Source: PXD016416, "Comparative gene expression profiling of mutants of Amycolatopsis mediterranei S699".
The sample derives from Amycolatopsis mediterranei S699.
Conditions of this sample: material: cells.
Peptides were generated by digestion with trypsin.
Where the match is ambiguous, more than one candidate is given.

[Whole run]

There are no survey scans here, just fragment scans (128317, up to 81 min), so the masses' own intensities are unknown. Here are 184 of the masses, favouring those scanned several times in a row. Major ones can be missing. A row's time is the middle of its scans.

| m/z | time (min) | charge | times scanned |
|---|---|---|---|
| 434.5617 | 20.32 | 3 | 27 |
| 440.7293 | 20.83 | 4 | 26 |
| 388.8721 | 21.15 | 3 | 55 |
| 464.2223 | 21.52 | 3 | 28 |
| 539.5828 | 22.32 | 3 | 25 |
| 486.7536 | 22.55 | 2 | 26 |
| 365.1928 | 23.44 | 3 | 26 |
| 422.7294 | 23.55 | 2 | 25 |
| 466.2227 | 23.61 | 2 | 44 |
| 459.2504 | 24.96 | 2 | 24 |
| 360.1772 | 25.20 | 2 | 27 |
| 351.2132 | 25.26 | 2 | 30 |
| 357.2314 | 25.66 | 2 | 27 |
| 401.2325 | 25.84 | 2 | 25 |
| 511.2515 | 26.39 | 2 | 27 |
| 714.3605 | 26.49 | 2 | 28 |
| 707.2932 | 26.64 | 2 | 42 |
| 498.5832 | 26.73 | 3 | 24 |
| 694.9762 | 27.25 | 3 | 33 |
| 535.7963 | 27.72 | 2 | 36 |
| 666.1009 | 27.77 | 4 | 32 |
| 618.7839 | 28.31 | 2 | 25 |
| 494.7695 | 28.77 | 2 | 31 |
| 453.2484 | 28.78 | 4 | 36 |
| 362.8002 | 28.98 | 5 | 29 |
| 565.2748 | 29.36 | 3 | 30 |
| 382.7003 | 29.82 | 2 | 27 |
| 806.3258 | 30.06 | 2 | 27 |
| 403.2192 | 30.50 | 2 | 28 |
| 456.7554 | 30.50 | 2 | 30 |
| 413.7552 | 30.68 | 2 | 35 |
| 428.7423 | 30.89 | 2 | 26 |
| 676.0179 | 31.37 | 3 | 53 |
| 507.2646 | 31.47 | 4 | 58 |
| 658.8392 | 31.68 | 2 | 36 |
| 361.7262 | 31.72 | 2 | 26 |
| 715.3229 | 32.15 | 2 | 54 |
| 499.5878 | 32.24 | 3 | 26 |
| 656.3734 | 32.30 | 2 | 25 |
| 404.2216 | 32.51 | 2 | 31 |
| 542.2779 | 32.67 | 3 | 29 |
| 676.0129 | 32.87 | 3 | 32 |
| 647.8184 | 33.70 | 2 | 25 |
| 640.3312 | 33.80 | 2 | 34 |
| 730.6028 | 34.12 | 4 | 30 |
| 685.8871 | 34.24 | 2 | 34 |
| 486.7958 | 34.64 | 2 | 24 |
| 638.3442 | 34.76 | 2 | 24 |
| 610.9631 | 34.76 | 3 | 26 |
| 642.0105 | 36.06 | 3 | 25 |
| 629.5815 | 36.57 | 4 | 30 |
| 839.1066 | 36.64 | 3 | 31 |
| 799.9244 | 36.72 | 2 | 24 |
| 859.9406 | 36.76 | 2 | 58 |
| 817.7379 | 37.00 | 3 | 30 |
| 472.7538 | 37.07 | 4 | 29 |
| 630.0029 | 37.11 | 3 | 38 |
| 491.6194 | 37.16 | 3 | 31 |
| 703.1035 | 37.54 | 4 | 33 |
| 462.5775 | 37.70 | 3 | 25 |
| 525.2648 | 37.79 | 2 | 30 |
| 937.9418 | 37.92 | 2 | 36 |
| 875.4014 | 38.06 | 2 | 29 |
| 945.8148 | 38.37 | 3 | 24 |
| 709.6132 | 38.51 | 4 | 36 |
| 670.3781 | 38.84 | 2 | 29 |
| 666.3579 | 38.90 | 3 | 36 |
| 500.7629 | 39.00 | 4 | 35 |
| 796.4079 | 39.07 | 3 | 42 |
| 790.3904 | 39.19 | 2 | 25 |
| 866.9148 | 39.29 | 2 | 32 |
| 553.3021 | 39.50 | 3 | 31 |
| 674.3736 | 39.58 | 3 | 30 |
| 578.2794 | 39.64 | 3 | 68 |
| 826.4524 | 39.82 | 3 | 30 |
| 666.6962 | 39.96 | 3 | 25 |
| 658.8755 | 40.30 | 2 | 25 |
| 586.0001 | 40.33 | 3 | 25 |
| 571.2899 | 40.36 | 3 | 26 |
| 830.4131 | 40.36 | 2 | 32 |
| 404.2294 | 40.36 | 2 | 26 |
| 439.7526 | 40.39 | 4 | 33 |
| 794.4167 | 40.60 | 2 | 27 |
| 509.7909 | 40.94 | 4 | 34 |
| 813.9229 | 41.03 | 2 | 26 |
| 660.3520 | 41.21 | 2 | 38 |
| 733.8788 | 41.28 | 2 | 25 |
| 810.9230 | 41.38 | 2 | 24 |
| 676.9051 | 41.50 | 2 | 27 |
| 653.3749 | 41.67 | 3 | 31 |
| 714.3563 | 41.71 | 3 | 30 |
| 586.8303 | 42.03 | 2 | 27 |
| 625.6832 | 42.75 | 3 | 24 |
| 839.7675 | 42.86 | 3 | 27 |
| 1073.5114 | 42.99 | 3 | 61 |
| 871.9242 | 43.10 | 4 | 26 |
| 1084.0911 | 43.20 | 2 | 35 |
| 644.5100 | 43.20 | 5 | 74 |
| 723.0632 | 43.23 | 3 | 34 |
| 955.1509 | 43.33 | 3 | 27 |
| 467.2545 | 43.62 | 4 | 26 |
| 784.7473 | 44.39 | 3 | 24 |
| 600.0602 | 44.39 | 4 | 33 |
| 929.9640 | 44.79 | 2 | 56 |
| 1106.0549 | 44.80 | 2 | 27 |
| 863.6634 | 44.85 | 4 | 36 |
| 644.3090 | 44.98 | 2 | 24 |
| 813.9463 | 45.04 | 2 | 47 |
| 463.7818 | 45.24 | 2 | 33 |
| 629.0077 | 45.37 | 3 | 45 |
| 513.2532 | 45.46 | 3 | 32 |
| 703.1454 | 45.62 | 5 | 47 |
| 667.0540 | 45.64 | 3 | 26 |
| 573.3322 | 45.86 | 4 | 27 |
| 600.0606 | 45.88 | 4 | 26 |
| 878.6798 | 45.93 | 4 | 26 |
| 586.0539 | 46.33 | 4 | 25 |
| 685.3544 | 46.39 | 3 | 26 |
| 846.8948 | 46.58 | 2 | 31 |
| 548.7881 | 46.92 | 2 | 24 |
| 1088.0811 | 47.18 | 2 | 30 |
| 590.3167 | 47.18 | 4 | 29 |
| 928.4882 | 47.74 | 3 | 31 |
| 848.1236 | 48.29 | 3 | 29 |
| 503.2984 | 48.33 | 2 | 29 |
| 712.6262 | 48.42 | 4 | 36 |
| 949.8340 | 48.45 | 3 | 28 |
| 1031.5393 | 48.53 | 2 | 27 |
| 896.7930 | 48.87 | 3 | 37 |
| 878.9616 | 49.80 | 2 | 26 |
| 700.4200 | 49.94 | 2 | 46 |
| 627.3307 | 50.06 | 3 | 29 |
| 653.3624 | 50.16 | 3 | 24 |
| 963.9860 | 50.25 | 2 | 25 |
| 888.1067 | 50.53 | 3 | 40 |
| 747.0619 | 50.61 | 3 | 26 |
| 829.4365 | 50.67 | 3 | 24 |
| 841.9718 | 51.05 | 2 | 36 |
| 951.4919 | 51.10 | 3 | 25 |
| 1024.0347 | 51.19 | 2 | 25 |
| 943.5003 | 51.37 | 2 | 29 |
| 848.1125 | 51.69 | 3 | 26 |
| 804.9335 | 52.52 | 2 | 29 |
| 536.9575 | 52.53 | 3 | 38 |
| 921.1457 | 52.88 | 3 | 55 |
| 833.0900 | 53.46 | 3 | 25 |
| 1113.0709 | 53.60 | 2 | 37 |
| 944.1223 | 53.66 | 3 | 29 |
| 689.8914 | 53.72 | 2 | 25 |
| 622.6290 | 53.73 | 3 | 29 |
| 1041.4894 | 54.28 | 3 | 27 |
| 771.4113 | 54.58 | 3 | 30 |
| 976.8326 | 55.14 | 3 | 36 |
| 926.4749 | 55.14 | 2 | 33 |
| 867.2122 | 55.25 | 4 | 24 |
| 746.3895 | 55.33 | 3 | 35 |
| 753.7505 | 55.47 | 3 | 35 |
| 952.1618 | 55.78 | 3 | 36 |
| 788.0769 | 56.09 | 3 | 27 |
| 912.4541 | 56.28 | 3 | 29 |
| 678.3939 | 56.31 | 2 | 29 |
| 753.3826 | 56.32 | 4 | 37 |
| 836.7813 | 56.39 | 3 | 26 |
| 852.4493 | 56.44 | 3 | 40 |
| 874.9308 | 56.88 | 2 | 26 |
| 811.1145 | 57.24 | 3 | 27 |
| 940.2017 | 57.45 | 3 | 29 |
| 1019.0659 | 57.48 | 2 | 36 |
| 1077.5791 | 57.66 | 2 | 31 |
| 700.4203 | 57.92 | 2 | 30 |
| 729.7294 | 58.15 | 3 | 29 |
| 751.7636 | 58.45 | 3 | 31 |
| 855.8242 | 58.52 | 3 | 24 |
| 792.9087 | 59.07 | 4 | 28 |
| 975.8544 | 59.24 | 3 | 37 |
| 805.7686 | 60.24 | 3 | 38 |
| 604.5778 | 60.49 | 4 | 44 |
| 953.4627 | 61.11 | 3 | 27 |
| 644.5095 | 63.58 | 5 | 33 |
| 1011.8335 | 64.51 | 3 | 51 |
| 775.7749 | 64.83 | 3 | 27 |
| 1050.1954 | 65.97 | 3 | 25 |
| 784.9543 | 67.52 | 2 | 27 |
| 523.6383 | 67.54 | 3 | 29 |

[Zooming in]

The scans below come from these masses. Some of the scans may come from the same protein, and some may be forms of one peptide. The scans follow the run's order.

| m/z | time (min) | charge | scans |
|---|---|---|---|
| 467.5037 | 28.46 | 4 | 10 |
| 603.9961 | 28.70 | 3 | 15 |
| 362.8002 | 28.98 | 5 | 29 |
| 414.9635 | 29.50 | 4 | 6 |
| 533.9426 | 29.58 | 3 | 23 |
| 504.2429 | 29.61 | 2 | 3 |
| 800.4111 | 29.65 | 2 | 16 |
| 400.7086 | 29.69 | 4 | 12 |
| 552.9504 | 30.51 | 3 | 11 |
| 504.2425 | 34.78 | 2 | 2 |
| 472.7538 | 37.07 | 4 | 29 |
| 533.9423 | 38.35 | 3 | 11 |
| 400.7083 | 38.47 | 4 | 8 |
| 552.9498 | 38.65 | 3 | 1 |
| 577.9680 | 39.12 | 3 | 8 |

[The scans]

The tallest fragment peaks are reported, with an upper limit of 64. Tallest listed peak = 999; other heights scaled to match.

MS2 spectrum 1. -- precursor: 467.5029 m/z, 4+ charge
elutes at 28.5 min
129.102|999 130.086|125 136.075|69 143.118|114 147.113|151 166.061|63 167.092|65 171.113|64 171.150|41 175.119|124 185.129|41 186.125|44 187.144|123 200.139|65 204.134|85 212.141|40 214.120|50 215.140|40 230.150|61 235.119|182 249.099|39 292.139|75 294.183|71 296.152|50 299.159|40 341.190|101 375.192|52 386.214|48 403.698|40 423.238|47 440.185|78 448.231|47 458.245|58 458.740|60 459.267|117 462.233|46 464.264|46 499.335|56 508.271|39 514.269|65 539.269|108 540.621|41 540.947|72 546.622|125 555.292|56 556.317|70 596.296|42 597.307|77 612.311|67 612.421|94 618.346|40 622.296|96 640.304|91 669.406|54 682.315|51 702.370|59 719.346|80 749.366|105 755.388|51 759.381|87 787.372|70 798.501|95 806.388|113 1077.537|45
Matched peaks: {"147.113": "y1+ +K", "204.134": "y2+ +G", "341.190": "y3+ +H", "612.311": "y5+ +VD(cam)", "749.366": "y6+ +H", "375.192": "y6++", "806.388": "y7+ +G", "403.698": "y7++", "1077.537": "y10+ +GTI", "539.269": "y10++", "702.370": "y13++ +VNI", "514.269": "y14+++ +H", "546.622": "y15+++ +P", "230.150": "b2+ +TK", "464.264": "b4+ +PH", "555.292": "b15+++", "129.102": "y1-H2O+", "130.086": "y1-NH3+", "186.125": "y2-H2O+", "212.141": "b2-H2O+", "755.388": "b14-NH3++", "448.231": "internal-PHVN"}
Best hit: TKPHVNIGTIGHVD(cam)HGK [0.35] or TKPHVNIGTIGH(cam)VDHGK [0.30] or TKPHVNIGTIGHVDH(cam)GK [0.05]
Localization is not certain.
From: Elongation factor Tu (tuf, A0A9R0NR97), if the peptide is right

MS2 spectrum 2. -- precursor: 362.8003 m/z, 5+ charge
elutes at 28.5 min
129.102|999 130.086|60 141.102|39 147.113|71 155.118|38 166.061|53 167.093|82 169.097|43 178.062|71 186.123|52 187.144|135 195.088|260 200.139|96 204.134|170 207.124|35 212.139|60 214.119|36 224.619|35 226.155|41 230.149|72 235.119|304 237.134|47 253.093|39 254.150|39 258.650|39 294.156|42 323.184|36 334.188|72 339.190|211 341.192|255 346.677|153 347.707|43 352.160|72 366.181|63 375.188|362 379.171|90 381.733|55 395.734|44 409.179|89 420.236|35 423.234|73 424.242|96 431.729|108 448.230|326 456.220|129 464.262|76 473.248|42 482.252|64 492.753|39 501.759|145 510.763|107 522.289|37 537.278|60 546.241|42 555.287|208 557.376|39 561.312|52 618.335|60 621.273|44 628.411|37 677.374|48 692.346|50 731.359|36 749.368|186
Matched peaks: {"147.113": "y1+ +K", "204.134": "y2+ +G", "341.192": "y3+ +H", "456.220": "y4+ +D", "555.287": "y5+ +V", "692.346": "y6+ +H", "346.677": "y6++", "749.368": "y7+ +G", "375.188": "y7++", "431.729": "y8++ +I", "482.252": "y9++ +T", "510.763": "y10++ +G", "230.149": "b2+ +TK", "464.262": "b4+ +PH", "677.374": "b6+ +VN", "339.190": "b6++", "395.734": "b7++ +I", "424.242": "b8++ +G", "129.102": "y1-H2O+", "130.086": "y1-NH3+", "186.123": "y2-H2O+", "323.184": "y3-H2O+", "537.278": "y5-H2O+", "731.359": "y7-H2O+", "366.181": "y7-H2O++", "473.248": "y9-H2O++", "501.759": "y10-H2O++", "212.139": "b2-H2O+", "167.093": "internal-GH-CO", "195.088": "internal-GH", "207.124": "internal-PH-CO", "214.119": "internal-VN", "226.155": "internal-KP", "235.119": "internal-PH", "237.134": "internal-HV", "253.093": "internal-DH", "294.156": "internal-GHV", "334.188": "internal-PHV", "352.160": "internal-HVD", "409.179": "internal-GHVD", "448.230": "internal-PHVN", "561.312": "internal-PHVNI", "618.335": "internal-PHVNIG"}
Best hit: TKPHVNIGTIGHVDHGK [0.99]
From: Elongation factor Tu (tuf, A0A9R0NR97)

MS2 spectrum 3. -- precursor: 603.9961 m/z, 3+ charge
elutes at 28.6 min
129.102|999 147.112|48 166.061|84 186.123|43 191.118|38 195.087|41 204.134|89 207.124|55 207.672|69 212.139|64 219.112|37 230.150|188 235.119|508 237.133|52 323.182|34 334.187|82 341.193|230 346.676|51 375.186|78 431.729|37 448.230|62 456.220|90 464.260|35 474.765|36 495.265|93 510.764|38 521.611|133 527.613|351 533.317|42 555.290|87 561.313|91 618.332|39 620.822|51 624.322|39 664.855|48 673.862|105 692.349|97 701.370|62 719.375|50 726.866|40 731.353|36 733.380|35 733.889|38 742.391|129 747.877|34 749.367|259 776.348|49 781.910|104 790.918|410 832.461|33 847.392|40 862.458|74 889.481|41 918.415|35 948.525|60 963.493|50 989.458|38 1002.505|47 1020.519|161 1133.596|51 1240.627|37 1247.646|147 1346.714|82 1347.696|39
Same neutral mass as scan 2, at another charge and at about the same time. Recurring here: that scan's y4+, y5+, y6+, y6++, y7+, y7++, y8++ and y10++.
Matched peaks: {"147.112": "y1+ +K", "204.134": "y2+ +G", "341.193": "y3+ +H", "456.220": "y4+ +D", "555.290": "y5+ +V", "692.349": "y6+ +H", "346.676": "y6++", "749.367": "y7+ +G", "375.186": "y7++", "862.458": "y8+ +I", "431.729": "y8++", "963.493": "y9+ +T", "1020.519": "y10+ +G", "510.764": "y10++", "1133.596": "y11+ +I", "1247.646": "y12+ +N", "624.322": "y12++", "1346.714": "y13+ +V", "673.862": "y13++", "742.391": "y14++ +H", "495.265": "y14+++", "790.918": "y15++ +P", "527.613": "y15+++", "230.150": "b2+ +TK", "464.260": "b4+ +PH", "948.525": "b9+", "474.765": "b9++", "129.102": "y1-H2O+", "186.123": "y2-H2O+", "323.182": "y3-H2O+", "731.353": "y7-H2O+", "1002.505": "y10-H2O+", "664.855": "y13-H2O++", "733.380": "y14-H2O++", "781.910": "y15-H2O++", "212.139": "b2-H2O+", "195.087": "internal-GH", "207.124": "internal-PH-CO", "235.119": "internal-PH", "237.133": "internal-HV", "334.187": "internal-PHV", "448.230": "internal-PHVN", "561.313": "internal-PHVNI", "618.332": "internal-PHVNIG"}
Best hit: TKPHVNIGTIGHVDHGK [0.99]
From: Elongation factor Tu (tuf, A0A9R0NR97)

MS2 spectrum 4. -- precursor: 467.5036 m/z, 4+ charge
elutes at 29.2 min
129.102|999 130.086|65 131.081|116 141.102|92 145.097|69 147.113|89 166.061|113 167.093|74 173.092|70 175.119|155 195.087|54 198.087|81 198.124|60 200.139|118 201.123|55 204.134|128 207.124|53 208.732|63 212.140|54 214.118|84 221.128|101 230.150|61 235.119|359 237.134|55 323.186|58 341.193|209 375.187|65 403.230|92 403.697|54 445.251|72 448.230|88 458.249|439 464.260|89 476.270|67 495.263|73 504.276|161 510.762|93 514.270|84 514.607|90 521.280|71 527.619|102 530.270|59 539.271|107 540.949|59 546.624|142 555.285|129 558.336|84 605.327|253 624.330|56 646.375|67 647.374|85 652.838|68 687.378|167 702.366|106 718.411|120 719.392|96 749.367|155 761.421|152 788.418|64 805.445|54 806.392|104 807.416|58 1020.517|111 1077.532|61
Compared with scan 3, this peptide measures about 57.02 Da heavier. Shared peaks include scan 3's b2+, b4+, y1+, y2+, y3+ and y5+. Moved by the same mass, divided by the ion's charge: scan 3's y6+ to 749.367, y6++ to 375.187, y7+ to 806.392, y7++ to 403.697, y9+ to 1020.517.
Matched peaks: {"147.113": "y1+ +K", "204.134": "y2+ +G", "341.193": "y3+ +H", "555.285": "y5+ +VD", "749.367": "y6+ +H(cam)", "375.187": "y6++", "806.392": "y7+ +G", "403.697": "y7++", "1020.517": "y9+ +TI", "510.762": "y9++", "1077.532": "y10+ +G", "539.271": "y10++", "652.838": "y12++ +NI", "702.366": "y13++ +V", "514.270": "y14+++ +H", "546.624": "y15+++ +P", "230.150": "b2+ +TK", "464.260": "b4+ +PH", "129.102": "y1-H2O+", "130.086": "y1-NH3+", "530.270": "y10-H2O++", "212.140": "b2-H2O+", "448.230": "internal-PHVN", "514.607": "y14+++ iso1"}
Best hit: TKPHVNIGTIGH(cam)VDHGK [0.75]
From: Elongation factor Tu (tuf, A0A9R0NR97), if the peptide is right

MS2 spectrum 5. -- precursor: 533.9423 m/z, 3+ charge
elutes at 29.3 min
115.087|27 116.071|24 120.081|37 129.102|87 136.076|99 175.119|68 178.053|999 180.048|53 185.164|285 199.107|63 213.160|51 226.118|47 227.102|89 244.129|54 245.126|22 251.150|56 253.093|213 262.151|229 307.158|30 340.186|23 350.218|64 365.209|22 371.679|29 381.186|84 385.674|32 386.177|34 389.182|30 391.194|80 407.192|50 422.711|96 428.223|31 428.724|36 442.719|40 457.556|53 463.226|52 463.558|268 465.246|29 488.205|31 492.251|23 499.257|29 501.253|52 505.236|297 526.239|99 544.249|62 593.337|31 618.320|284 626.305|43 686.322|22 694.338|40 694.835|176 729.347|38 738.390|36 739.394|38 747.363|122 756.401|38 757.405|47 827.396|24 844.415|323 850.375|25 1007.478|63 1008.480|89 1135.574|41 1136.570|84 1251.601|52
Matched peaks: {"175.119": "y1+ +R", "262.151": "y2+ +S", "391.194": "y3+ +E", "505.236": "y4+ +N", "618.320": "y5+ +L", "747.363": "y6+ +E", "844.415": "y7+ +P", "422.711": "y7++", "1007.478": "y8+ +Y", "1135.574": "y9+ +K", "694.338": "y11++ +HD", "463.226": "y11+++", "213.160": "b2+ +VL", "350.218": "b3+ +H", "465.246": "b4+ +D", "593.337": "b5+ +K", "756.401": "b6+ +Y", "245.126": "y2-NH3+", "488.205": "y4-NH3+", "729.347": "y6-H2O+", "827.396": "y7-NH3+", "738.390": "b6-H2O+", "185.164": "a2+", "199.107": "internal-PE-CO", "227.102": "internal-PE", "244.129": "internal-DK", "251.150": "internal-LH", "253.093": "internal-HD", "340.186": "internal-PEL", "381.186": "internal-HDK", "407.192": "internal-DKY", "544.249": "internal-HDKY", "136.076": "Y immonium"}
Best hit: VLHDKYPELNESR [0.99]
From: Elongation factor Tu (tuf, A0A9R0NR97)

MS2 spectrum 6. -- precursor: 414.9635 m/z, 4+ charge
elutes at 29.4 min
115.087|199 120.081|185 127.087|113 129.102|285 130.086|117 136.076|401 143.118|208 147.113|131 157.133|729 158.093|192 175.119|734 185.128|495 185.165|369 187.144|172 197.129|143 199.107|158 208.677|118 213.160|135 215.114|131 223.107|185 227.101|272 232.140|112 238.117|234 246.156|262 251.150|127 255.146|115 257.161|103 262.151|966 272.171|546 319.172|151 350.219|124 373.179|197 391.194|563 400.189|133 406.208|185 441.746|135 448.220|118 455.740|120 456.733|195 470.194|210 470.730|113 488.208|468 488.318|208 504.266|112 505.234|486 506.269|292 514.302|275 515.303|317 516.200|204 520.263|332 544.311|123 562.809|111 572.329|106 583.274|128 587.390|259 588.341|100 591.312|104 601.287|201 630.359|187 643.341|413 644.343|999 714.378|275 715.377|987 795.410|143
Matched peaks: {"175.119": "y1+ +R", "262.151": "y2+ +S", "391.194": "y3+ +E", "505.234": "y4+ +N", "455.740": "b7++", "520.263": "b8++ +E", "158.093": "y1-NH3+", "373.179": "y3-H2O+", "488.208": "y4-NH3+", "601.287": "y5-NH3+", "795.410": "b6-H2O+", "129.102": "a1+", "583.274": "internal-PELNE", "136.076": "Y immonium"}
Best hit: (cam)-VLHDKYPELNESR [0.25] or VLHD(cam)KYPELNESR [0.20] or VLH(cam)DKYPELNESR [0.10] or VLHDKYPE(cam)LNESR [0.05]
Localization is not certain.
From: Elongation factor Tu (tuf, A0A9R0NR97), if the peptide is right

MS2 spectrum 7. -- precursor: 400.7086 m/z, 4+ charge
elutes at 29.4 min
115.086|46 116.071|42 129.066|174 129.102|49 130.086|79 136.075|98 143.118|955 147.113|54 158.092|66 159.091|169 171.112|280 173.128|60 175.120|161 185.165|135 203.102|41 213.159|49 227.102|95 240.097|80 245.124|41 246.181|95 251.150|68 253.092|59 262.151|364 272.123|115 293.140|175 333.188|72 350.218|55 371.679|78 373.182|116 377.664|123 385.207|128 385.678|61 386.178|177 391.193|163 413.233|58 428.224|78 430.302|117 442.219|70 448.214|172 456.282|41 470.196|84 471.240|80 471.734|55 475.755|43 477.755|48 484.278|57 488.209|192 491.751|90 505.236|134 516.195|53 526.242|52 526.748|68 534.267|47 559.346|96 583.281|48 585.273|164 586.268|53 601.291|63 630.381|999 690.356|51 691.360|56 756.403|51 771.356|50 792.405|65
The same neutral mass as scan 5, in a different charge state and at about the same time. Shared peaks include that scan's b2+, b3+, b6+, y1+, y2+, y3+ and y4+.
Matched peaks: {"175.120": "y1+ +R", "262.151": "y2+ +S", "391.193": "y3+ +E", "505.236": "y4+ +N", "213.159": "b2+ +VL", "350.218": "b3+ +H", "756.403": "b6+ +DKY", "491.751": "b8++ +PE", "158.092": "y1-NH3+", "245.124": "y2-NH3+", "373.182": "y3-H2O+", "488.209": "y4-NH3+", "601.291": "y5-NH3+", "185.165": "a2+", "136.075": "Y immonium"}
Best hit: VLHDKYPELNESR [0.99]
From: Elongation factor Tu (tuf, A0A9R0NR97)
Likely co-fragmented peptide: EQGLWHDASR/3 at m/z 400.19, with y3+ 333.188, y4+ 448.214, y5+ 585.273, y6+ 771.356

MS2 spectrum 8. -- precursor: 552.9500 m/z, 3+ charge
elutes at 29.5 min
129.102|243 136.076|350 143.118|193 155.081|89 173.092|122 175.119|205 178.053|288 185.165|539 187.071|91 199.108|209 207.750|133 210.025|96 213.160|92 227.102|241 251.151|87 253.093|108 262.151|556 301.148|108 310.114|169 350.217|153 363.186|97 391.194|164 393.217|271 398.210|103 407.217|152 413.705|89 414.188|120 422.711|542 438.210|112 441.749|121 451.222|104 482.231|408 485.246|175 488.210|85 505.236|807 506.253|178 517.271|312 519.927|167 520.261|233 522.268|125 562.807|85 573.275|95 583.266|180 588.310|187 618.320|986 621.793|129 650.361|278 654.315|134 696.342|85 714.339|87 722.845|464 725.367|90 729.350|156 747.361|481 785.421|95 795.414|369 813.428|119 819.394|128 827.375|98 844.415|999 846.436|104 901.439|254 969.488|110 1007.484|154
Compared with scan 7, the neutral mass is about 57.02 Da heavier. Recurring here: that scan's b2+, b3+, y1+, y2+, y3+ and y4+. Shifted by that mass, divided by the ion's charge: scan 7's b6+ to 813.428, b8++ to 520.261.
Matched peaks: {"175.119": "y1+ +R", "262.151": "y2+ +S", "391.194": "y3+ +E", "505.236": "y4+ +N", "618.320": "y5+ +L", "747.361": "y6+ +E", "844.415": "y7+ +P", "422.711": "y7++", "1007.484": "y8+ +Y", "654.315": "y10++ +D(cam)K", "722.845": "y11++ +H", "482.231": "y11+++", "519.927": "y12+++ +L", "213.160": "b2+ +VL", "350.217": "b3+ +H", "522.268": "b4+ +D(cam)", "650.361": "b5+ +K", "813.428": "b6+ +Y", "407.217": "b6++", "520.261": "b8++ +PE", "488.210": "y4-NH3+", "301.148": "y5-NH3++", "729.350": "y6-H2O+", "413.705": "y7-H2O++", "795.414": "b6-H2O+", "398.210": "b6-H2O++", "185.165": "a2+", "199.108": "internal-PE-CO", "227.102": "internal-PE", "251.151": "internal-LH", "310.114": "internal-HD(cam)", "438.210": "internal-HD(cam)K", "136.076": "Y immonium"}
Best hit: VLHD(cam)KYPELNESR [0.70]
From: Elongation factor Tu (tuf, A0A9R0NR97), if the peptide is right

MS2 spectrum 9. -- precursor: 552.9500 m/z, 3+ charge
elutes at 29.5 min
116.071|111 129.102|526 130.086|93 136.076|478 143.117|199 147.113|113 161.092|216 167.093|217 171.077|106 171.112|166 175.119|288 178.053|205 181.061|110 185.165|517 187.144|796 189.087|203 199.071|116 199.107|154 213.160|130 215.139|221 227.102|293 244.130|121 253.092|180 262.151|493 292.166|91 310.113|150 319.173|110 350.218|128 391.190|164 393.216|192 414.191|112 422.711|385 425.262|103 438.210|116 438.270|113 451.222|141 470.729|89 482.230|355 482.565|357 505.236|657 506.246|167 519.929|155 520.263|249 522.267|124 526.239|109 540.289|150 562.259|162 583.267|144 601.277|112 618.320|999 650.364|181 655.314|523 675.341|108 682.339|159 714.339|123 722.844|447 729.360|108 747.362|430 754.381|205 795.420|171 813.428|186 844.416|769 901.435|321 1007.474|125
Compared with scan 7, the neutral mass is about 57.02 Da heavier. Shared peaks include scan 7's b2+, b3+, y1+, y2+, y3+ and y4+. Shifted by that mass, divided by the ion's charge: that scan's b6+ to 813.428, b8++ to 520.263.
Matched peaks: {"175.119": "y1+ +R", "262.151": "y2+ +S", "391.190": "y3+ +E", "505.236": "y4+ +N", "618.320": "y5+ +L", "747.362": "y6+ +E", "844.416": "y7+ +P", "422.711": "y7++", "1007.474": "y8+ +Y", "722.844": "y11++ +HD(cam)K", "482.230": "y11+++", "519.929": "y12+++ +L", "213.160": "b2+ +VL", "350.218": "b3+ +H", "522.267": "b4+ +D(cam)", "650.364": "b5+ +K", "813.428": "b6+ +Y", "520.263": "b8++ +PE", "795.420": "b6-H2O+", "185.165": "a2+", "199.107": "internal-PE-CO", "227.102": "internal-PE", "292.166": "internal-KY", "310.113": "internal-HD(cam)", "438.210": "internal-HD(cam)K", "136.076": "Y immonium", "482.565": "y11+++ iso1"}
Best hit: VLHD(cam)KYPELNESR [0.60] or VLH(cam)DKYPELNESR [0.15]
Localization is not certain.
From: Elongation factor Tu (tuf, A0A9R0NR97), if the peptide is right

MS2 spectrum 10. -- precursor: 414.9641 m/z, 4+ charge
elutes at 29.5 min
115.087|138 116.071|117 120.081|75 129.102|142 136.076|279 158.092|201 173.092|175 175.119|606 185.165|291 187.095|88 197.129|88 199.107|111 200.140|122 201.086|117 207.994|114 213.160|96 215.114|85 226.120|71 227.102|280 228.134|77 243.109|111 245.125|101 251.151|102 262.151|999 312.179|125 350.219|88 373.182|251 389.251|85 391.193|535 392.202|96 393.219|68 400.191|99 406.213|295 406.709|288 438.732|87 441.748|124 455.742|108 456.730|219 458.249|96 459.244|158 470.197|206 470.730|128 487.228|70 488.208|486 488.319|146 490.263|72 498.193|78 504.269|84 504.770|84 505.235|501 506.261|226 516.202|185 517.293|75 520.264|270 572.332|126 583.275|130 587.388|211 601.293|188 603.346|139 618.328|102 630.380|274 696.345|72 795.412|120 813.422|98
Matched peaks: {"175.119": "y1+ +R", "262.151": "y2+ +S", "391.193": "y3+ +E", "505.235": "y4+ +N", "213.160": "b2+ +VL", "350.219": "b3+ +H", "813.422": "b6+ +D(cam)KY", "455.742": "b7++ +P", "520.264": "b8++ +E", "158.092": "y1-NH3+", "245.125": "y2-NH3+", "373.182": "y3-H2O+", "187.095": "y3-H2O++", "487.228": "y4-H2O+", "488.208": "y4-NH3+", "601.293": "y5-NH3+", "795.412": "b6-H2O+", "185.165": "a2+", "199.107": "internal-PE-CO", "200.140": "internal-LN-CO", "227.102": "internal-PE", "228.134": "internal-LN", "251.151": "internal-LH", "583.275": "internal-PELNE", "136.076": "Y immonium"}
Best hit: VLHD(cam)KYPELNESR [0.30] or (cam)-VLHDKYPELNESR [0.25] or VLH(cam)DKYPELNESR [0.10]
Localization is not certain.
From: Elongation factor Tu (tuf, A0A9R0NR97), if the peptide is right

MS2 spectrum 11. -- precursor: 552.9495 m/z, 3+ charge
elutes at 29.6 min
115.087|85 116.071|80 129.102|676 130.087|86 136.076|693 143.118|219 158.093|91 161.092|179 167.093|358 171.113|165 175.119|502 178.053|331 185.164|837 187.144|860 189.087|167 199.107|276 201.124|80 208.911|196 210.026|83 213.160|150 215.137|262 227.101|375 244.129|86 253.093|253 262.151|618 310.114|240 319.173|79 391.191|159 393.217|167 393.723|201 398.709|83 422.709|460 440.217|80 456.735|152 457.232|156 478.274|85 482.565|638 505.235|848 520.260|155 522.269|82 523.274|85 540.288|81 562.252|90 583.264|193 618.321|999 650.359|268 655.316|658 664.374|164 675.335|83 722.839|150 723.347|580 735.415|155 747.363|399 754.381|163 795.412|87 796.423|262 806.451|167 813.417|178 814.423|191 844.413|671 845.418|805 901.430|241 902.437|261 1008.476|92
Matched peaks: {"175.119": "y1+ +R", "262.151": "y2+ +S", "391.191": "y3+ +E", "505.235": "y4+ +N", "618.321": "y5+ +L", "747.363": "y6+ +E", "844.413": "y7+ +P", "422.709": "y7++", "722.839": "y11++", "213.160": "b2+ +VL", "522.269": "b4+ +H(cam)D", "650.359": "b5+ +K", "813.417": "b6+ +Y", "520.260": "b8++ +PE", "158.093": "y1-NH3+", "795.412": "b6-H2O+", "398.709": "b6-NH3++", "185.164": "a2+", "199.107": "internal-PE-CO", "227.101": "internal-PE", "244.129": "internal-DK", "310.114": "internal-H(cam)D", "136.076": "Y immonium"}
Best hit: VLH(cam)DKYPELNESR [0.45] or VLHD(cam)KYPELNESR [0.30]
Localization is not certain.
From: Elongation factor Tu (tuf, A0A9R0NR97), if the peptide is right

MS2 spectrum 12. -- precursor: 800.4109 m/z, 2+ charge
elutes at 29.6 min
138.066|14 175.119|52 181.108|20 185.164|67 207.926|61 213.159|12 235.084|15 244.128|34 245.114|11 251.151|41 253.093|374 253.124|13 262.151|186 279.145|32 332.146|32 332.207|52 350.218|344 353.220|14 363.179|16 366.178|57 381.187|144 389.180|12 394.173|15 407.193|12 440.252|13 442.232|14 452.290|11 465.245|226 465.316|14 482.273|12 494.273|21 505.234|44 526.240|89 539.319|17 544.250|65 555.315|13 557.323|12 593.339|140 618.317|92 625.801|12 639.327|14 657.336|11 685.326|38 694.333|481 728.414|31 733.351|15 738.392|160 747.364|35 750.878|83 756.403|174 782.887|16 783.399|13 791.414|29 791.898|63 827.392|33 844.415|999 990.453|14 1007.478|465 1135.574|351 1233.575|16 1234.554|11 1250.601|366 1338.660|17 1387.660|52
The same neutral mass as scan 7, at another charge and at about the same time. Shared peaks include scan 7's b2+, b3+, b6+, y1+, y2+ and y4+.
Matched peaks: {"175.119": "y1+ +R", "262.151": "y2+ +S", "505.234": "y4+ +NE", "618.317": "y5+ +L", "747.364": "y6+ +E", "844.415": "y7+ +P", "1007.478": "y8+ +Y", "1135.574": "y9+ +K", "1250.601": "y10+ +D", "625.801": "y10++", "1387.660": "y11+ +H", "694.333": "y11++", "750.878": "y12++ +L", "213.159": "b2+ +VL", "350.218": "b3+ +H", "465.245": "b4+ +D", "593.339": "b5+ +K", "756.403": "b6+ +Y", "1338.660": "b11+", "827.392": "y7-NH3+", "990.453": "y8-NH3+", "1233.575": "y10-NH3+", "685.326": "y11-H2O++", "332.207": "b3-H2O+", "738.392": "b6-H2O+", "185.164": "a2+", "791.898": "precursor-NH3++", "244.128": "internal-DK", "251.151": "internal-LH", "253.093": "internal-HD", "366.178": "internal-LHD", "381.187": "internal-HDK", "407.193": "internal-DKY", "494.273": "internal-LHDK", "544.250": "internal-HDKY"}
Best hit: VLHDKYPELNESR [0.99]
From: Elongation factor Tu (tuf, A0A9R0NR97)

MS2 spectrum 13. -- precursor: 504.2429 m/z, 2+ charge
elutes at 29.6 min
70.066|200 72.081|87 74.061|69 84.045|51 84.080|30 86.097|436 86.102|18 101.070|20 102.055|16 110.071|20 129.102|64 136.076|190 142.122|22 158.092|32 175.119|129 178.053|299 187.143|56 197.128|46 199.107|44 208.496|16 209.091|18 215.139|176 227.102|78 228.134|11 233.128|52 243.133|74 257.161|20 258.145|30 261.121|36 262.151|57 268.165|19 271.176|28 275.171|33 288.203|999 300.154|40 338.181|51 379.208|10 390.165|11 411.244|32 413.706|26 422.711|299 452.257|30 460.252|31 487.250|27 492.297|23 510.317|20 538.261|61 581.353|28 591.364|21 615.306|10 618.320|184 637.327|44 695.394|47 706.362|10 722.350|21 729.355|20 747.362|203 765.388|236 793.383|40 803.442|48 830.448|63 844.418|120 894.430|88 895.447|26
Against scan 5, the neutral mass is about 592.33 Da lighter. Shared peaks include scan 5's y1+, y2+, y5+, y6+, y7+ and y7++.
Matched peaks: {"175.119": "y1+ +R", "262.151": "y2+ +S", "618.320": "y5+ +LNE", "747.362": "y6+ +E", "844.418": "y7+ +P", "422.711": "y7++", "261.121": "b2+ +YP", "390.165": "b3+ +E", "158.092": "y1-NH3+", "729.355": "y6-H2O+", "413.706": "y7-H2O++", "233.128": "a2+", "70.066": "P immonium", "84.045": "E-H2O immonium", "86.097": "L/I immonium", "102.055": "E immonium", "136.076": "Y immonium"}
Best hit: YPELNESR [0.99]
From: Elongation factor Tu (tuf, A0A9R0NR97)
Likely co-fragmented peptide: ITAFDANQK/2 at m/z 504.26, with b2+ 215.139, y2+ 275.171, y4+ 460.252, y6+ 722.350, y7+ 793.383, y8+ 894.430

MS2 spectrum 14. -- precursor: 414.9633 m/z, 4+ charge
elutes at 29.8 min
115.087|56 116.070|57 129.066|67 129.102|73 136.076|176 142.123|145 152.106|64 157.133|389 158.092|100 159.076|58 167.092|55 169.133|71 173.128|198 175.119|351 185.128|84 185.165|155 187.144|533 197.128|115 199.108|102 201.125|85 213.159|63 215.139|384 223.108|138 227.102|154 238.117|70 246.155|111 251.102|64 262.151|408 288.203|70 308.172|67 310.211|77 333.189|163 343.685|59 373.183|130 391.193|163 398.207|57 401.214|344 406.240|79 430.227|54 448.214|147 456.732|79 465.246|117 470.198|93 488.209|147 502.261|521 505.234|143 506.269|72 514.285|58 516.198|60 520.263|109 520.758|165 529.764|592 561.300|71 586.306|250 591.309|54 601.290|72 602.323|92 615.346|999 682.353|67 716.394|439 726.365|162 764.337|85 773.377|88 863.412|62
Matched peaks: {"175.119": "y1+ +R", "262.151": "y2+ +S", "391.193": "y3+ +E", "505.234": "y4+ +N", "398.207": "y9+++", "213.159": "b2+ +VL", "465.246": "b4+ +HD", "520.263": "b8++", "158.092": "y1-NH3+", "373.183": "y3-H2O+", "488.209": "y4-NH3+", "601.290": "y5-NH3+", "185.165": "a2+", "136.076": "Y immonium"}
Best hit: VLHDKYPE(cam)LNESR [0.40] or (cam)-VLHDKYPELNESR [0.15] or VLH(cam)DKYPELNESR [0.05] or VLHD(cam)KYPELNESR [0.05]
Localization is not certain.
From: Elongation factor Tu (tuf, A0A9R0NR97), if the peptide is right

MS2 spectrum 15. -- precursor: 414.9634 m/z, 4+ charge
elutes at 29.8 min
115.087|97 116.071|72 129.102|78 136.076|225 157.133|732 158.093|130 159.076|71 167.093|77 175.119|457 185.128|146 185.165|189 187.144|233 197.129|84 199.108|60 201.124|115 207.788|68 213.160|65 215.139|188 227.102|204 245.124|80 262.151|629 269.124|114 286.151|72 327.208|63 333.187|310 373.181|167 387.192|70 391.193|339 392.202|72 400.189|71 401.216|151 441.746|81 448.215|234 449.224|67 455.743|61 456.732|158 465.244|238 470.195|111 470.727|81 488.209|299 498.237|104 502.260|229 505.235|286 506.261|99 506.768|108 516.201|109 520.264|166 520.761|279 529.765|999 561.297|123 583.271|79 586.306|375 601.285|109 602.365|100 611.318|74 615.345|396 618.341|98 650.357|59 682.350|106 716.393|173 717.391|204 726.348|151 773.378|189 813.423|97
Matched peaks: {"175.119": "y1+ +R", "262.151": "y2+ +S", "391.193": "y3+ +E", "505.235": "y4+ +N", "650.357": "b5+", "813.423": "b6+ +Y", "455.743": "b7++ +P", "520.264": "b8++ +E", "158.093": "y1-NH3+", "245.124": "y2-NH3+", "373.181": "y3-H2O+", "488.209": "y4-NH3+", "129.102": "a1+", "583.271": "internal-PELNE", "136.076": "Y immonium"}
Best hit: (cam)-VLHDKYPELNESR [0.35] or VLH(cam)DKYPELNESR [0.15] or VLHD(cam)KYPELNESR [0.10] or VLHDK(cam)YPELNESR [0.05]
Localization is not certain.
From: Elongation factor Tu (tuf, A0A9R0NR97), if the peptide is right

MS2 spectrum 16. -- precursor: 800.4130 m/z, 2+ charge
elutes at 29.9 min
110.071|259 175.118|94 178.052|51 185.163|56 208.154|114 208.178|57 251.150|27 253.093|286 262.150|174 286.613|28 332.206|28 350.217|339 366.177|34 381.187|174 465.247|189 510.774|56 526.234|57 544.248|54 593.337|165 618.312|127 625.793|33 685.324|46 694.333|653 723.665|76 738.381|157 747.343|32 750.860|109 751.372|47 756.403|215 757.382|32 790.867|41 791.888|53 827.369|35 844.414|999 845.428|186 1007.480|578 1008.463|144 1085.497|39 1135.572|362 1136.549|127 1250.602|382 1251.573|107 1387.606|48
The same precursor as scan 12 and at about the same time. The peaks in common include that scan's y2+, y5+, y7+, y8+, y9+, y10+, y10++ and y11++.
Matched peaks: {"175.118": "y1+ +R", "262.150": "y2+ +S", "618.312": "y5+ +LNE", "844.414": "y7+ +PE", "1007.480": "y8+ +Y", "1135.572": "y9+ +K", "1250.602": "y10+ +D", "625.793": "y10++", "694.333": "y11++ +H", "350.217": "b3+ +VLH", "465.247": "b4+ +D", "593.337": "b5+ +K", "756.403": "b6+ +Y", "685.324": "y11-H2O++", "332.206": "b3-H2O+", "738.381": "b6-H2O+", "185.163": "a2+", "791.888": "precursor-NH3++", "251.150": "internal-LH", "253.093": "internal-HD", "366.177": "internal-LHD", "381.187": "internal-HDK", "544.248": "internal-HDKY", "110.071": "H immonium"}
Best hit: VLHDKYPELNESR [0.99]
From: Elongation factor Tu (tuf, A0A9R0NR97)

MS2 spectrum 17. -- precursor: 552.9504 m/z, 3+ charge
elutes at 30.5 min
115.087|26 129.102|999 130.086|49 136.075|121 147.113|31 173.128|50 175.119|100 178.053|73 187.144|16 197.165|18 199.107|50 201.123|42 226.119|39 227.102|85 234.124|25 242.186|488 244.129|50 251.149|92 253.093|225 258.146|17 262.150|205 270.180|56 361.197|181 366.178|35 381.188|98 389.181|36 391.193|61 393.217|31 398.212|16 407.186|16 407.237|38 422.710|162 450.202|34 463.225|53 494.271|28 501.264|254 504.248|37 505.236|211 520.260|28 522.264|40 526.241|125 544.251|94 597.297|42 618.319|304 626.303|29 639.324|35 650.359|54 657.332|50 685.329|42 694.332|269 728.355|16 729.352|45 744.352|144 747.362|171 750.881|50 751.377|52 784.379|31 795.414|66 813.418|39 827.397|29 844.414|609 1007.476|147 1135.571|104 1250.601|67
Against scan 16, this peptide measures about 57.02 Da heavier. Recurring here: scan 16's y1+, y2+, y5+, y7+, y8+, y9+, y10+ and y11++. Shifted by that mass: that scan's b3+ to 407.237, b4+ to 522.264, b5+ to 650.359, b6+ to 813.418.
Matched peaks: {"175.119": "y1+ +R", "262.150": "y2+ +S", "391.193": "y3+ +E", "505.236": "y4+ +N", "618.319": "y5+ +L", "747.362": "y6+ +E", "844.414": "y7+ +P", "422.710": "y7++", "1007.476": "y8+ +Y", "504.248": "y8++", "1135.571": "y9+ +K", "1250.601": "y10+ +D", "694.332": "y11++ +H", "463.225": "y11+++", "750.881": "y12++ +L", "270.180": "b2+ +(cam)-VL", "407.237": "b3+ +H", "522.264": "b4+ +D", "650.359": "b5+ +K", "813.418": "b6+ +Y", "520.260": "b8++ +PE", "729.352": "y6-H2O+", "827.397": "y7-NH3+", "685.329": "y11-H2O++", "795.414": "b6-H2O+", "398.212": "b6-H2O++", "129.102": "a1+", "242.186": "a2+", "494.271": "a4+", "199.107": "internal-PE-CO", "227.102": "internal-PE", "244.129": "internal-DK", "251.149": "internal-LH", "253.093": "internal-HD", "366.178": "internal-LHD", "381.188": "internal-HDK", "544.251": "internal-HDKY", "136.075": "Y immonium", "751.377": "y12++ iso1"}
Best hit: (cam)-VLHDKYPELNESR [0.85]
From: Elongation factor Tu (tuf, A0A9R0NR97)

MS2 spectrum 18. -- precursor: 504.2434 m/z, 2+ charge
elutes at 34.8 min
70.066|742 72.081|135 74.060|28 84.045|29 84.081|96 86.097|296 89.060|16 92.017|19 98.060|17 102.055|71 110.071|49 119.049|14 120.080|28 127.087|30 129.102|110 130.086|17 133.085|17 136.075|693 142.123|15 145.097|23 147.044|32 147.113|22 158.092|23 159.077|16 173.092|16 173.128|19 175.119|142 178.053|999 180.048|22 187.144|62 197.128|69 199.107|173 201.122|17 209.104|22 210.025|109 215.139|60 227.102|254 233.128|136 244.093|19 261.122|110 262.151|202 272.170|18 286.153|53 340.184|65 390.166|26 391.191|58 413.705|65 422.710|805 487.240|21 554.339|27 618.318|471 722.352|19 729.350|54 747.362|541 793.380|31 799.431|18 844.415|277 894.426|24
Same precursor as scan 13, but 5 min later. The peaks in common include that scan's b2+, b3+, y1+, y2+, y5+, y6+, y7+ and y7++.
Matched peaks: {"175.119": "y1+ +R", "262.151": "y2+ +S", "391.191": "y3+ +E", "618.318": "y5+ +LN", "747.362": "y6+ +E", "844.415": "y7+ +P", "422.710": "y7++", "261.122": "b2+ +YP", "390.166": "b3+ +E", "158.092": "y1-NH3+", "729.350": "y6-H2O+", "413.705": "y7-H2O++", "233.128": "a2+", "199.107": "internal-PE-CO", "227.102": "internal-PE", "244.093": "internal-NE", "340.184": "internal-PEL", "70.066": "P immonium", "84.045": "E-H2O immonium", "86.097": "L/I immonium", "102.055": "E immonium", "136.075": "Y immonium"}
Best hit: YPELNESR [0.99]
From: Elongation factor Tu (tuf, A0A9R0NR97)

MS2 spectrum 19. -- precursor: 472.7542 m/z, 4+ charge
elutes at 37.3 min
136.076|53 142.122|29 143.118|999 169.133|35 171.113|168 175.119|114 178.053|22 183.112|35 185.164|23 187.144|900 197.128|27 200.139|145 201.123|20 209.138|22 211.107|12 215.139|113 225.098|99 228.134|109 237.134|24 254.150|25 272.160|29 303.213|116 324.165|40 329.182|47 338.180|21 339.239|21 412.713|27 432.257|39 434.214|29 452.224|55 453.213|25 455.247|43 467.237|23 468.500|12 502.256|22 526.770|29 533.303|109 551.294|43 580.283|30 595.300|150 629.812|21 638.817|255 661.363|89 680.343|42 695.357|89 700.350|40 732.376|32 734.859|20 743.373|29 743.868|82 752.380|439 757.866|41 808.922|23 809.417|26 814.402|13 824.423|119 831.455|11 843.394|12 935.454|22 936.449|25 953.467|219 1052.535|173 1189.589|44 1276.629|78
Matched peaks: {"175.119": "y1+ +R", "303.213": "y2+ +K", "432.257": "y3+ +E", "533.303": "y4+ +T", "661.363": "y5+ +Q", "824.423": "y6+ +Y", "412.713": "y6++", "953.467": "y7+ +E", "1052.535": "y8+ +V", "526.770": "y8++", "1189.589": "y9+ +H", "595.300": "y9++", "1276.629": "y10+ +S", "638.817": "y10++", "695.357": "y11++ +I", "752.380": "y12++ +N", "808.922": "y13++ +I", "171.113": "b2+ +GI", "272.160": "b3+ +T", "935.454": "y7-H2O+", "936.449": "y7-NH3+", "629.812": "y10-H2O++", "743.373": "y12-H2O++", "743.868": "y12-NH3++", "254.150": "b3-H2O+", "143.118": "a2+", "468.500": "precursor-NH3++++", "183.112": "internal-IS-H2O", "187.144": "internal-IT-CO", "197.128": "internal-IT-H2O", "200.139": "internal-IN-CO", "201.123": "internal-IS", "209.138": "internal-HV-CO", "215.139": "internal-IT", "225.098": "internal-SH", "228.134": "internal-IN", "237.134": "internal-HV", "324.165": "internal-SHV", "329.182": "internal-TIN", "338.180": "internal-ISH", "452.224": "internal-NISH", "136.076": "Y immonium", "809.417": "y13++ iso1"}
Best hit: GITINISHVEYQTEKR [0.99]
From: Elongation factor Tu (tuf, A0A9R0NR97)

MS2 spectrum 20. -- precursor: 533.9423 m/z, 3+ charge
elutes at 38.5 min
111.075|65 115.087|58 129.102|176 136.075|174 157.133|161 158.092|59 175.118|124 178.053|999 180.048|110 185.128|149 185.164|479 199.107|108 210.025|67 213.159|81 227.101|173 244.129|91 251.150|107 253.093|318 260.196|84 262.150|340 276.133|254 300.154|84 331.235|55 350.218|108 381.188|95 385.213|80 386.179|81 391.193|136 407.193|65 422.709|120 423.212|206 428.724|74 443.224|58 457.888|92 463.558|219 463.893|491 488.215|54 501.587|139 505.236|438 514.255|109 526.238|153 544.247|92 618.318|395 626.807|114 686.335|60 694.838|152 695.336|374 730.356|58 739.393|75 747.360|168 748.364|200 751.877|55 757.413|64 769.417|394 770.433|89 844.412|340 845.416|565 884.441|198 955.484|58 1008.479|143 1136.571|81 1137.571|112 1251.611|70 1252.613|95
The same precursor as scan 5, but 9 min later. The peaks in common include that scan's y1+, y2+, y3+, y4+, y5+, y6+, y7+ and y7++.
Matched peaks: {"175.118": "y1+ +R", "262.150": "y2+ +S", "391.193": "y3+ +E", "505.236": "y4+ +N", "618.318": "y5+ +L", "747.360": "y6+ +E", "844.412": "y7+ +P", "422.709": "y7++", "213.159": "b2+ +VL", "350.218": "b3+ +H", "158.092": "y1-NH3+", "185.164": "a2+", "381.188": "internal-HDK", "407.193": "internal-DKY", "544.247": "internal-HDKY", "136.075": "Y immonium"}
Best hit: VLHDKYPELNESR [0.99]
From: Elongation factor Tu (tuf, A0A9R0NR97)

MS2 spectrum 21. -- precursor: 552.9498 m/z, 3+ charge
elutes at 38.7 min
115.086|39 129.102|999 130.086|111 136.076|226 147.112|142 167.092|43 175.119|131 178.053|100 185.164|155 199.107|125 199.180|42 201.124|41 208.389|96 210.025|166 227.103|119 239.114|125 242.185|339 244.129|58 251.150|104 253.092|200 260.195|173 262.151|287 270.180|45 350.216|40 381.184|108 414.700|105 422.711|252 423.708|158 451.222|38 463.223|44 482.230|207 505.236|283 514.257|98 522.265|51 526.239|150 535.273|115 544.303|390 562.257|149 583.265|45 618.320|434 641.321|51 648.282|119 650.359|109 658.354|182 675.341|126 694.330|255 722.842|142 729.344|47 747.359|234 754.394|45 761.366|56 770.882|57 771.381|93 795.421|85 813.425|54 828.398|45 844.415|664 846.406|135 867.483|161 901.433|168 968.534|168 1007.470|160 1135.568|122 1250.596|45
The same precursor as scan 17, but 8 min later. Recurring here: that scan's y6+, y7+, y7++, y8+, y9+, y10+, y11++ and y11+++.
Matched peaks: {"175.119": "y1+ +R", "262.151": "y2+ +S", "505.236": "y4+ +NE", "618.320": "y5+ +L", "747.359": "y6+ +E", "844.415": "y7+ +P", "422.711": "y7++", "1007.470": "y8+ +Y", "1135.568": "y9+ +K", "1250.596": "y10+ +D", "694.330": "y11++ +H", "463.223": "y11+++", "270.180": "b2+ +(cam)-VL", "522.265": "b4+ +HD", "650.359": "b5+ +K", "813.425": "b6+ +Y", "729.344": "y6-H2O+", "795.421": "b6-H2O+", "129.102": "a1+", "242.185": "a2+", "199.107": "internal-PE-CO", "227.103": "internal-PE", "244.129": "internal-DK", "251.150": "internal-LH", "253.092": "internal-HD", "381.184": "internal-HDK", "136.076": "Y immonium"}
Best hit: (cam)-VLHDKYPELNESR [0.60] or VLH(cam)DKYPELNESR [0.05] or VLHD(cam)KYPELNESR [0.05]
Localization is not certain.
From: Elongation factor Tu (tuf, A0A9R0NR97), if the peptide is right

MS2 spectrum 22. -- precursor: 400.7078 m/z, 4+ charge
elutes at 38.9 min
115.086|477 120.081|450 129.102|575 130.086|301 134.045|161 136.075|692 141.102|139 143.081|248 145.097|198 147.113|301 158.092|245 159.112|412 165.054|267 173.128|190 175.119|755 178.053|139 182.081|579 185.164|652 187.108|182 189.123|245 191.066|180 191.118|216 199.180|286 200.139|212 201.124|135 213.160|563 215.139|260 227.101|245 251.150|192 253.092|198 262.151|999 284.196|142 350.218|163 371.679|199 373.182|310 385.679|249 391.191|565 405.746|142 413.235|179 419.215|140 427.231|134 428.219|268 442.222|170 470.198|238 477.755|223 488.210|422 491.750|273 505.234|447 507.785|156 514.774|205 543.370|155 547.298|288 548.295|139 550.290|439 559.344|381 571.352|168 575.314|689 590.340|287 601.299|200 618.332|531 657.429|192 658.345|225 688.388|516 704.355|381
Same neutral mass as scan 5, in a different charge state, but 10 min later. The peaks in common include that scan's b2+, b3+, y1+, y2+, y3+ and y4+.
Matched peaks: {"175.119": "y1+ +R", "262.151": "y2+ +S", "391.191": "y3+ +E", "505.234": "y4+ +N", "213.160": "b2+ +VL", "350.218": "b3+ +H", "427.231": "b7++", "491.750": "b8++ +E", "548.295": "b9++ +L", "158.092": "y1-NH3+", "373.182": "y3-H2O+", "488.210": "y4-NH3+", "185.164": "a2+", "136.075": "Y immonium"}
Best hit: VLHDKYPELNESR [0.99]
From: Elongation factor Tu (tuf, A0A9R0NR97)

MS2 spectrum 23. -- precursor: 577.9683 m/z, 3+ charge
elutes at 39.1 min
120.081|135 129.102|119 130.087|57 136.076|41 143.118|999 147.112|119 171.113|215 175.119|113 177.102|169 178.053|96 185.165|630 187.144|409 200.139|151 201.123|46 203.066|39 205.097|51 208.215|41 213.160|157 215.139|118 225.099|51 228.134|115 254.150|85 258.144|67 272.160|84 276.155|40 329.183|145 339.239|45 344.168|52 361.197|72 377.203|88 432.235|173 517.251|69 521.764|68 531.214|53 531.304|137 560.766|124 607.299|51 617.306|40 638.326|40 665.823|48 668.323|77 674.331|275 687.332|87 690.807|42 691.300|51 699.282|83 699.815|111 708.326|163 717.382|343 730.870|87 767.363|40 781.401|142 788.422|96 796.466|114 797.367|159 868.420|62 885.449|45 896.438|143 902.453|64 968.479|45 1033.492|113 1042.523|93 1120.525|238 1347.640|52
Against scan 19, the neutral mass is about 156.10 Da lighter. Shared peaks include that scan's b2+ and b3+. Shifted by that mass: scan 19's y2+ to 147.112 (y1+ here), y3+ to 276.155 (y2+ here), y4+ to 377.203 (y3+ here), y6+ to 668.323 (y5+ here), y7+ to 797.367 (y6+ here).
Matched peaks: {"147.112": "y1+ +K", "276.155": "y2+ +E", "377.203": "y3+ +T", "668.323": "y5+ +YQ", "797.367": "y6+ +E", "896.438": "y7+ +V", "1033.492": "y8+ +H", "517.251": "y8++", "1120.525": "y9+ +S", "560.766": "y9++", "617.306": "y10++ +I", "1347.640": "y11+ +N", "674.331": "y11++", "730.870": "y12++ +I", "781.401": "y13++ +T", "171.113": "b2+ +GI", "272.160": "b3+ +T", "129.102": "y1-H2O+", "130.087": "y1-NH3+", "258.144": "y2-H2O+", "665.823": "y11-NH3++", "254.150": "b3-H2O+", "143.118": "a2+", "187.144": "internal-IT-CO", "200.139": "internal-IN-CO", "201.123": "internal-IS", "215.139": "internal-IT", "225.099": "internal-SH", "228.134": "internal-IN", "329.183": "internal-TIN", "136.076": "Y immonium"}
Best hit: GITINISHVEYQTEK [0.99]
From: Elongation factor Tu (tuf, A0A9R0NR97)

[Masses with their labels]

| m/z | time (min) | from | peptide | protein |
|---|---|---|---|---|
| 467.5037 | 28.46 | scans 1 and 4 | TKPHVNIGTIGH(cam)VDHGK (uncertain) | tuf, if the peptide is right |
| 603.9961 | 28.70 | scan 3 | TKPHVNIGTIGHVDHGK | tuf |
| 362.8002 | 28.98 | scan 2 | TKPHVNIGTIGHVDHGK | tuf |
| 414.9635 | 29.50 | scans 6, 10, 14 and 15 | VLHDKYPE(cam)LNESR (only a guess) | tuf, if the peptide is right |
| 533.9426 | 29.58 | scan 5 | VLHDKYPELNESR | tuf |
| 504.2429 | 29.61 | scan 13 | YPELNESR | tuf |
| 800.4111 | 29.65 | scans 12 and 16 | VLHDKYPELNESR | tuf |
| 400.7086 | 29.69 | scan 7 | VLHDKYPELNESR | tuf |
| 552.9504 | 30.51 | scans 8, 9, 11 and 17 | (cam)-VLHDKYPELNESR | tuf |
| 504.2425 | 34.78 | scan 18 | YPELNESR | tuf |
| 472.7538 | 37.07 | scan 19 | GITINISHVEYQTEKR | tuf |
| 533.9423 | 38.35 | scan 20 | VLHDKYPELNESR | tuf |
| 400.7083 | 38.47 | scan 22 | VLHDKYPELNESR | tuf |
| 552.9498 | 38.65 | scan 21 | (cam)-VLHDKYPELNESR (uncertain) | tuf, if the peptide is right |
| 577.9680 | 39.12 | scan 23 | GITINISHVEYQTEK | tuf |

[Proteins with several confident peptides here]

- Scans 2, 3, 5, 7, 12, 13, 16, 17, 18, 19, 20, 22 and 23: 5 peptides of Elongation factor Tu (tuf, A0A9R0NR97). These scans cover residues 9-25, 35-47 and 62-77 of its 397 residues. Scans 1, 4, 6, 8, 9, 10, 11, 14, 15 and 21 may belong here too.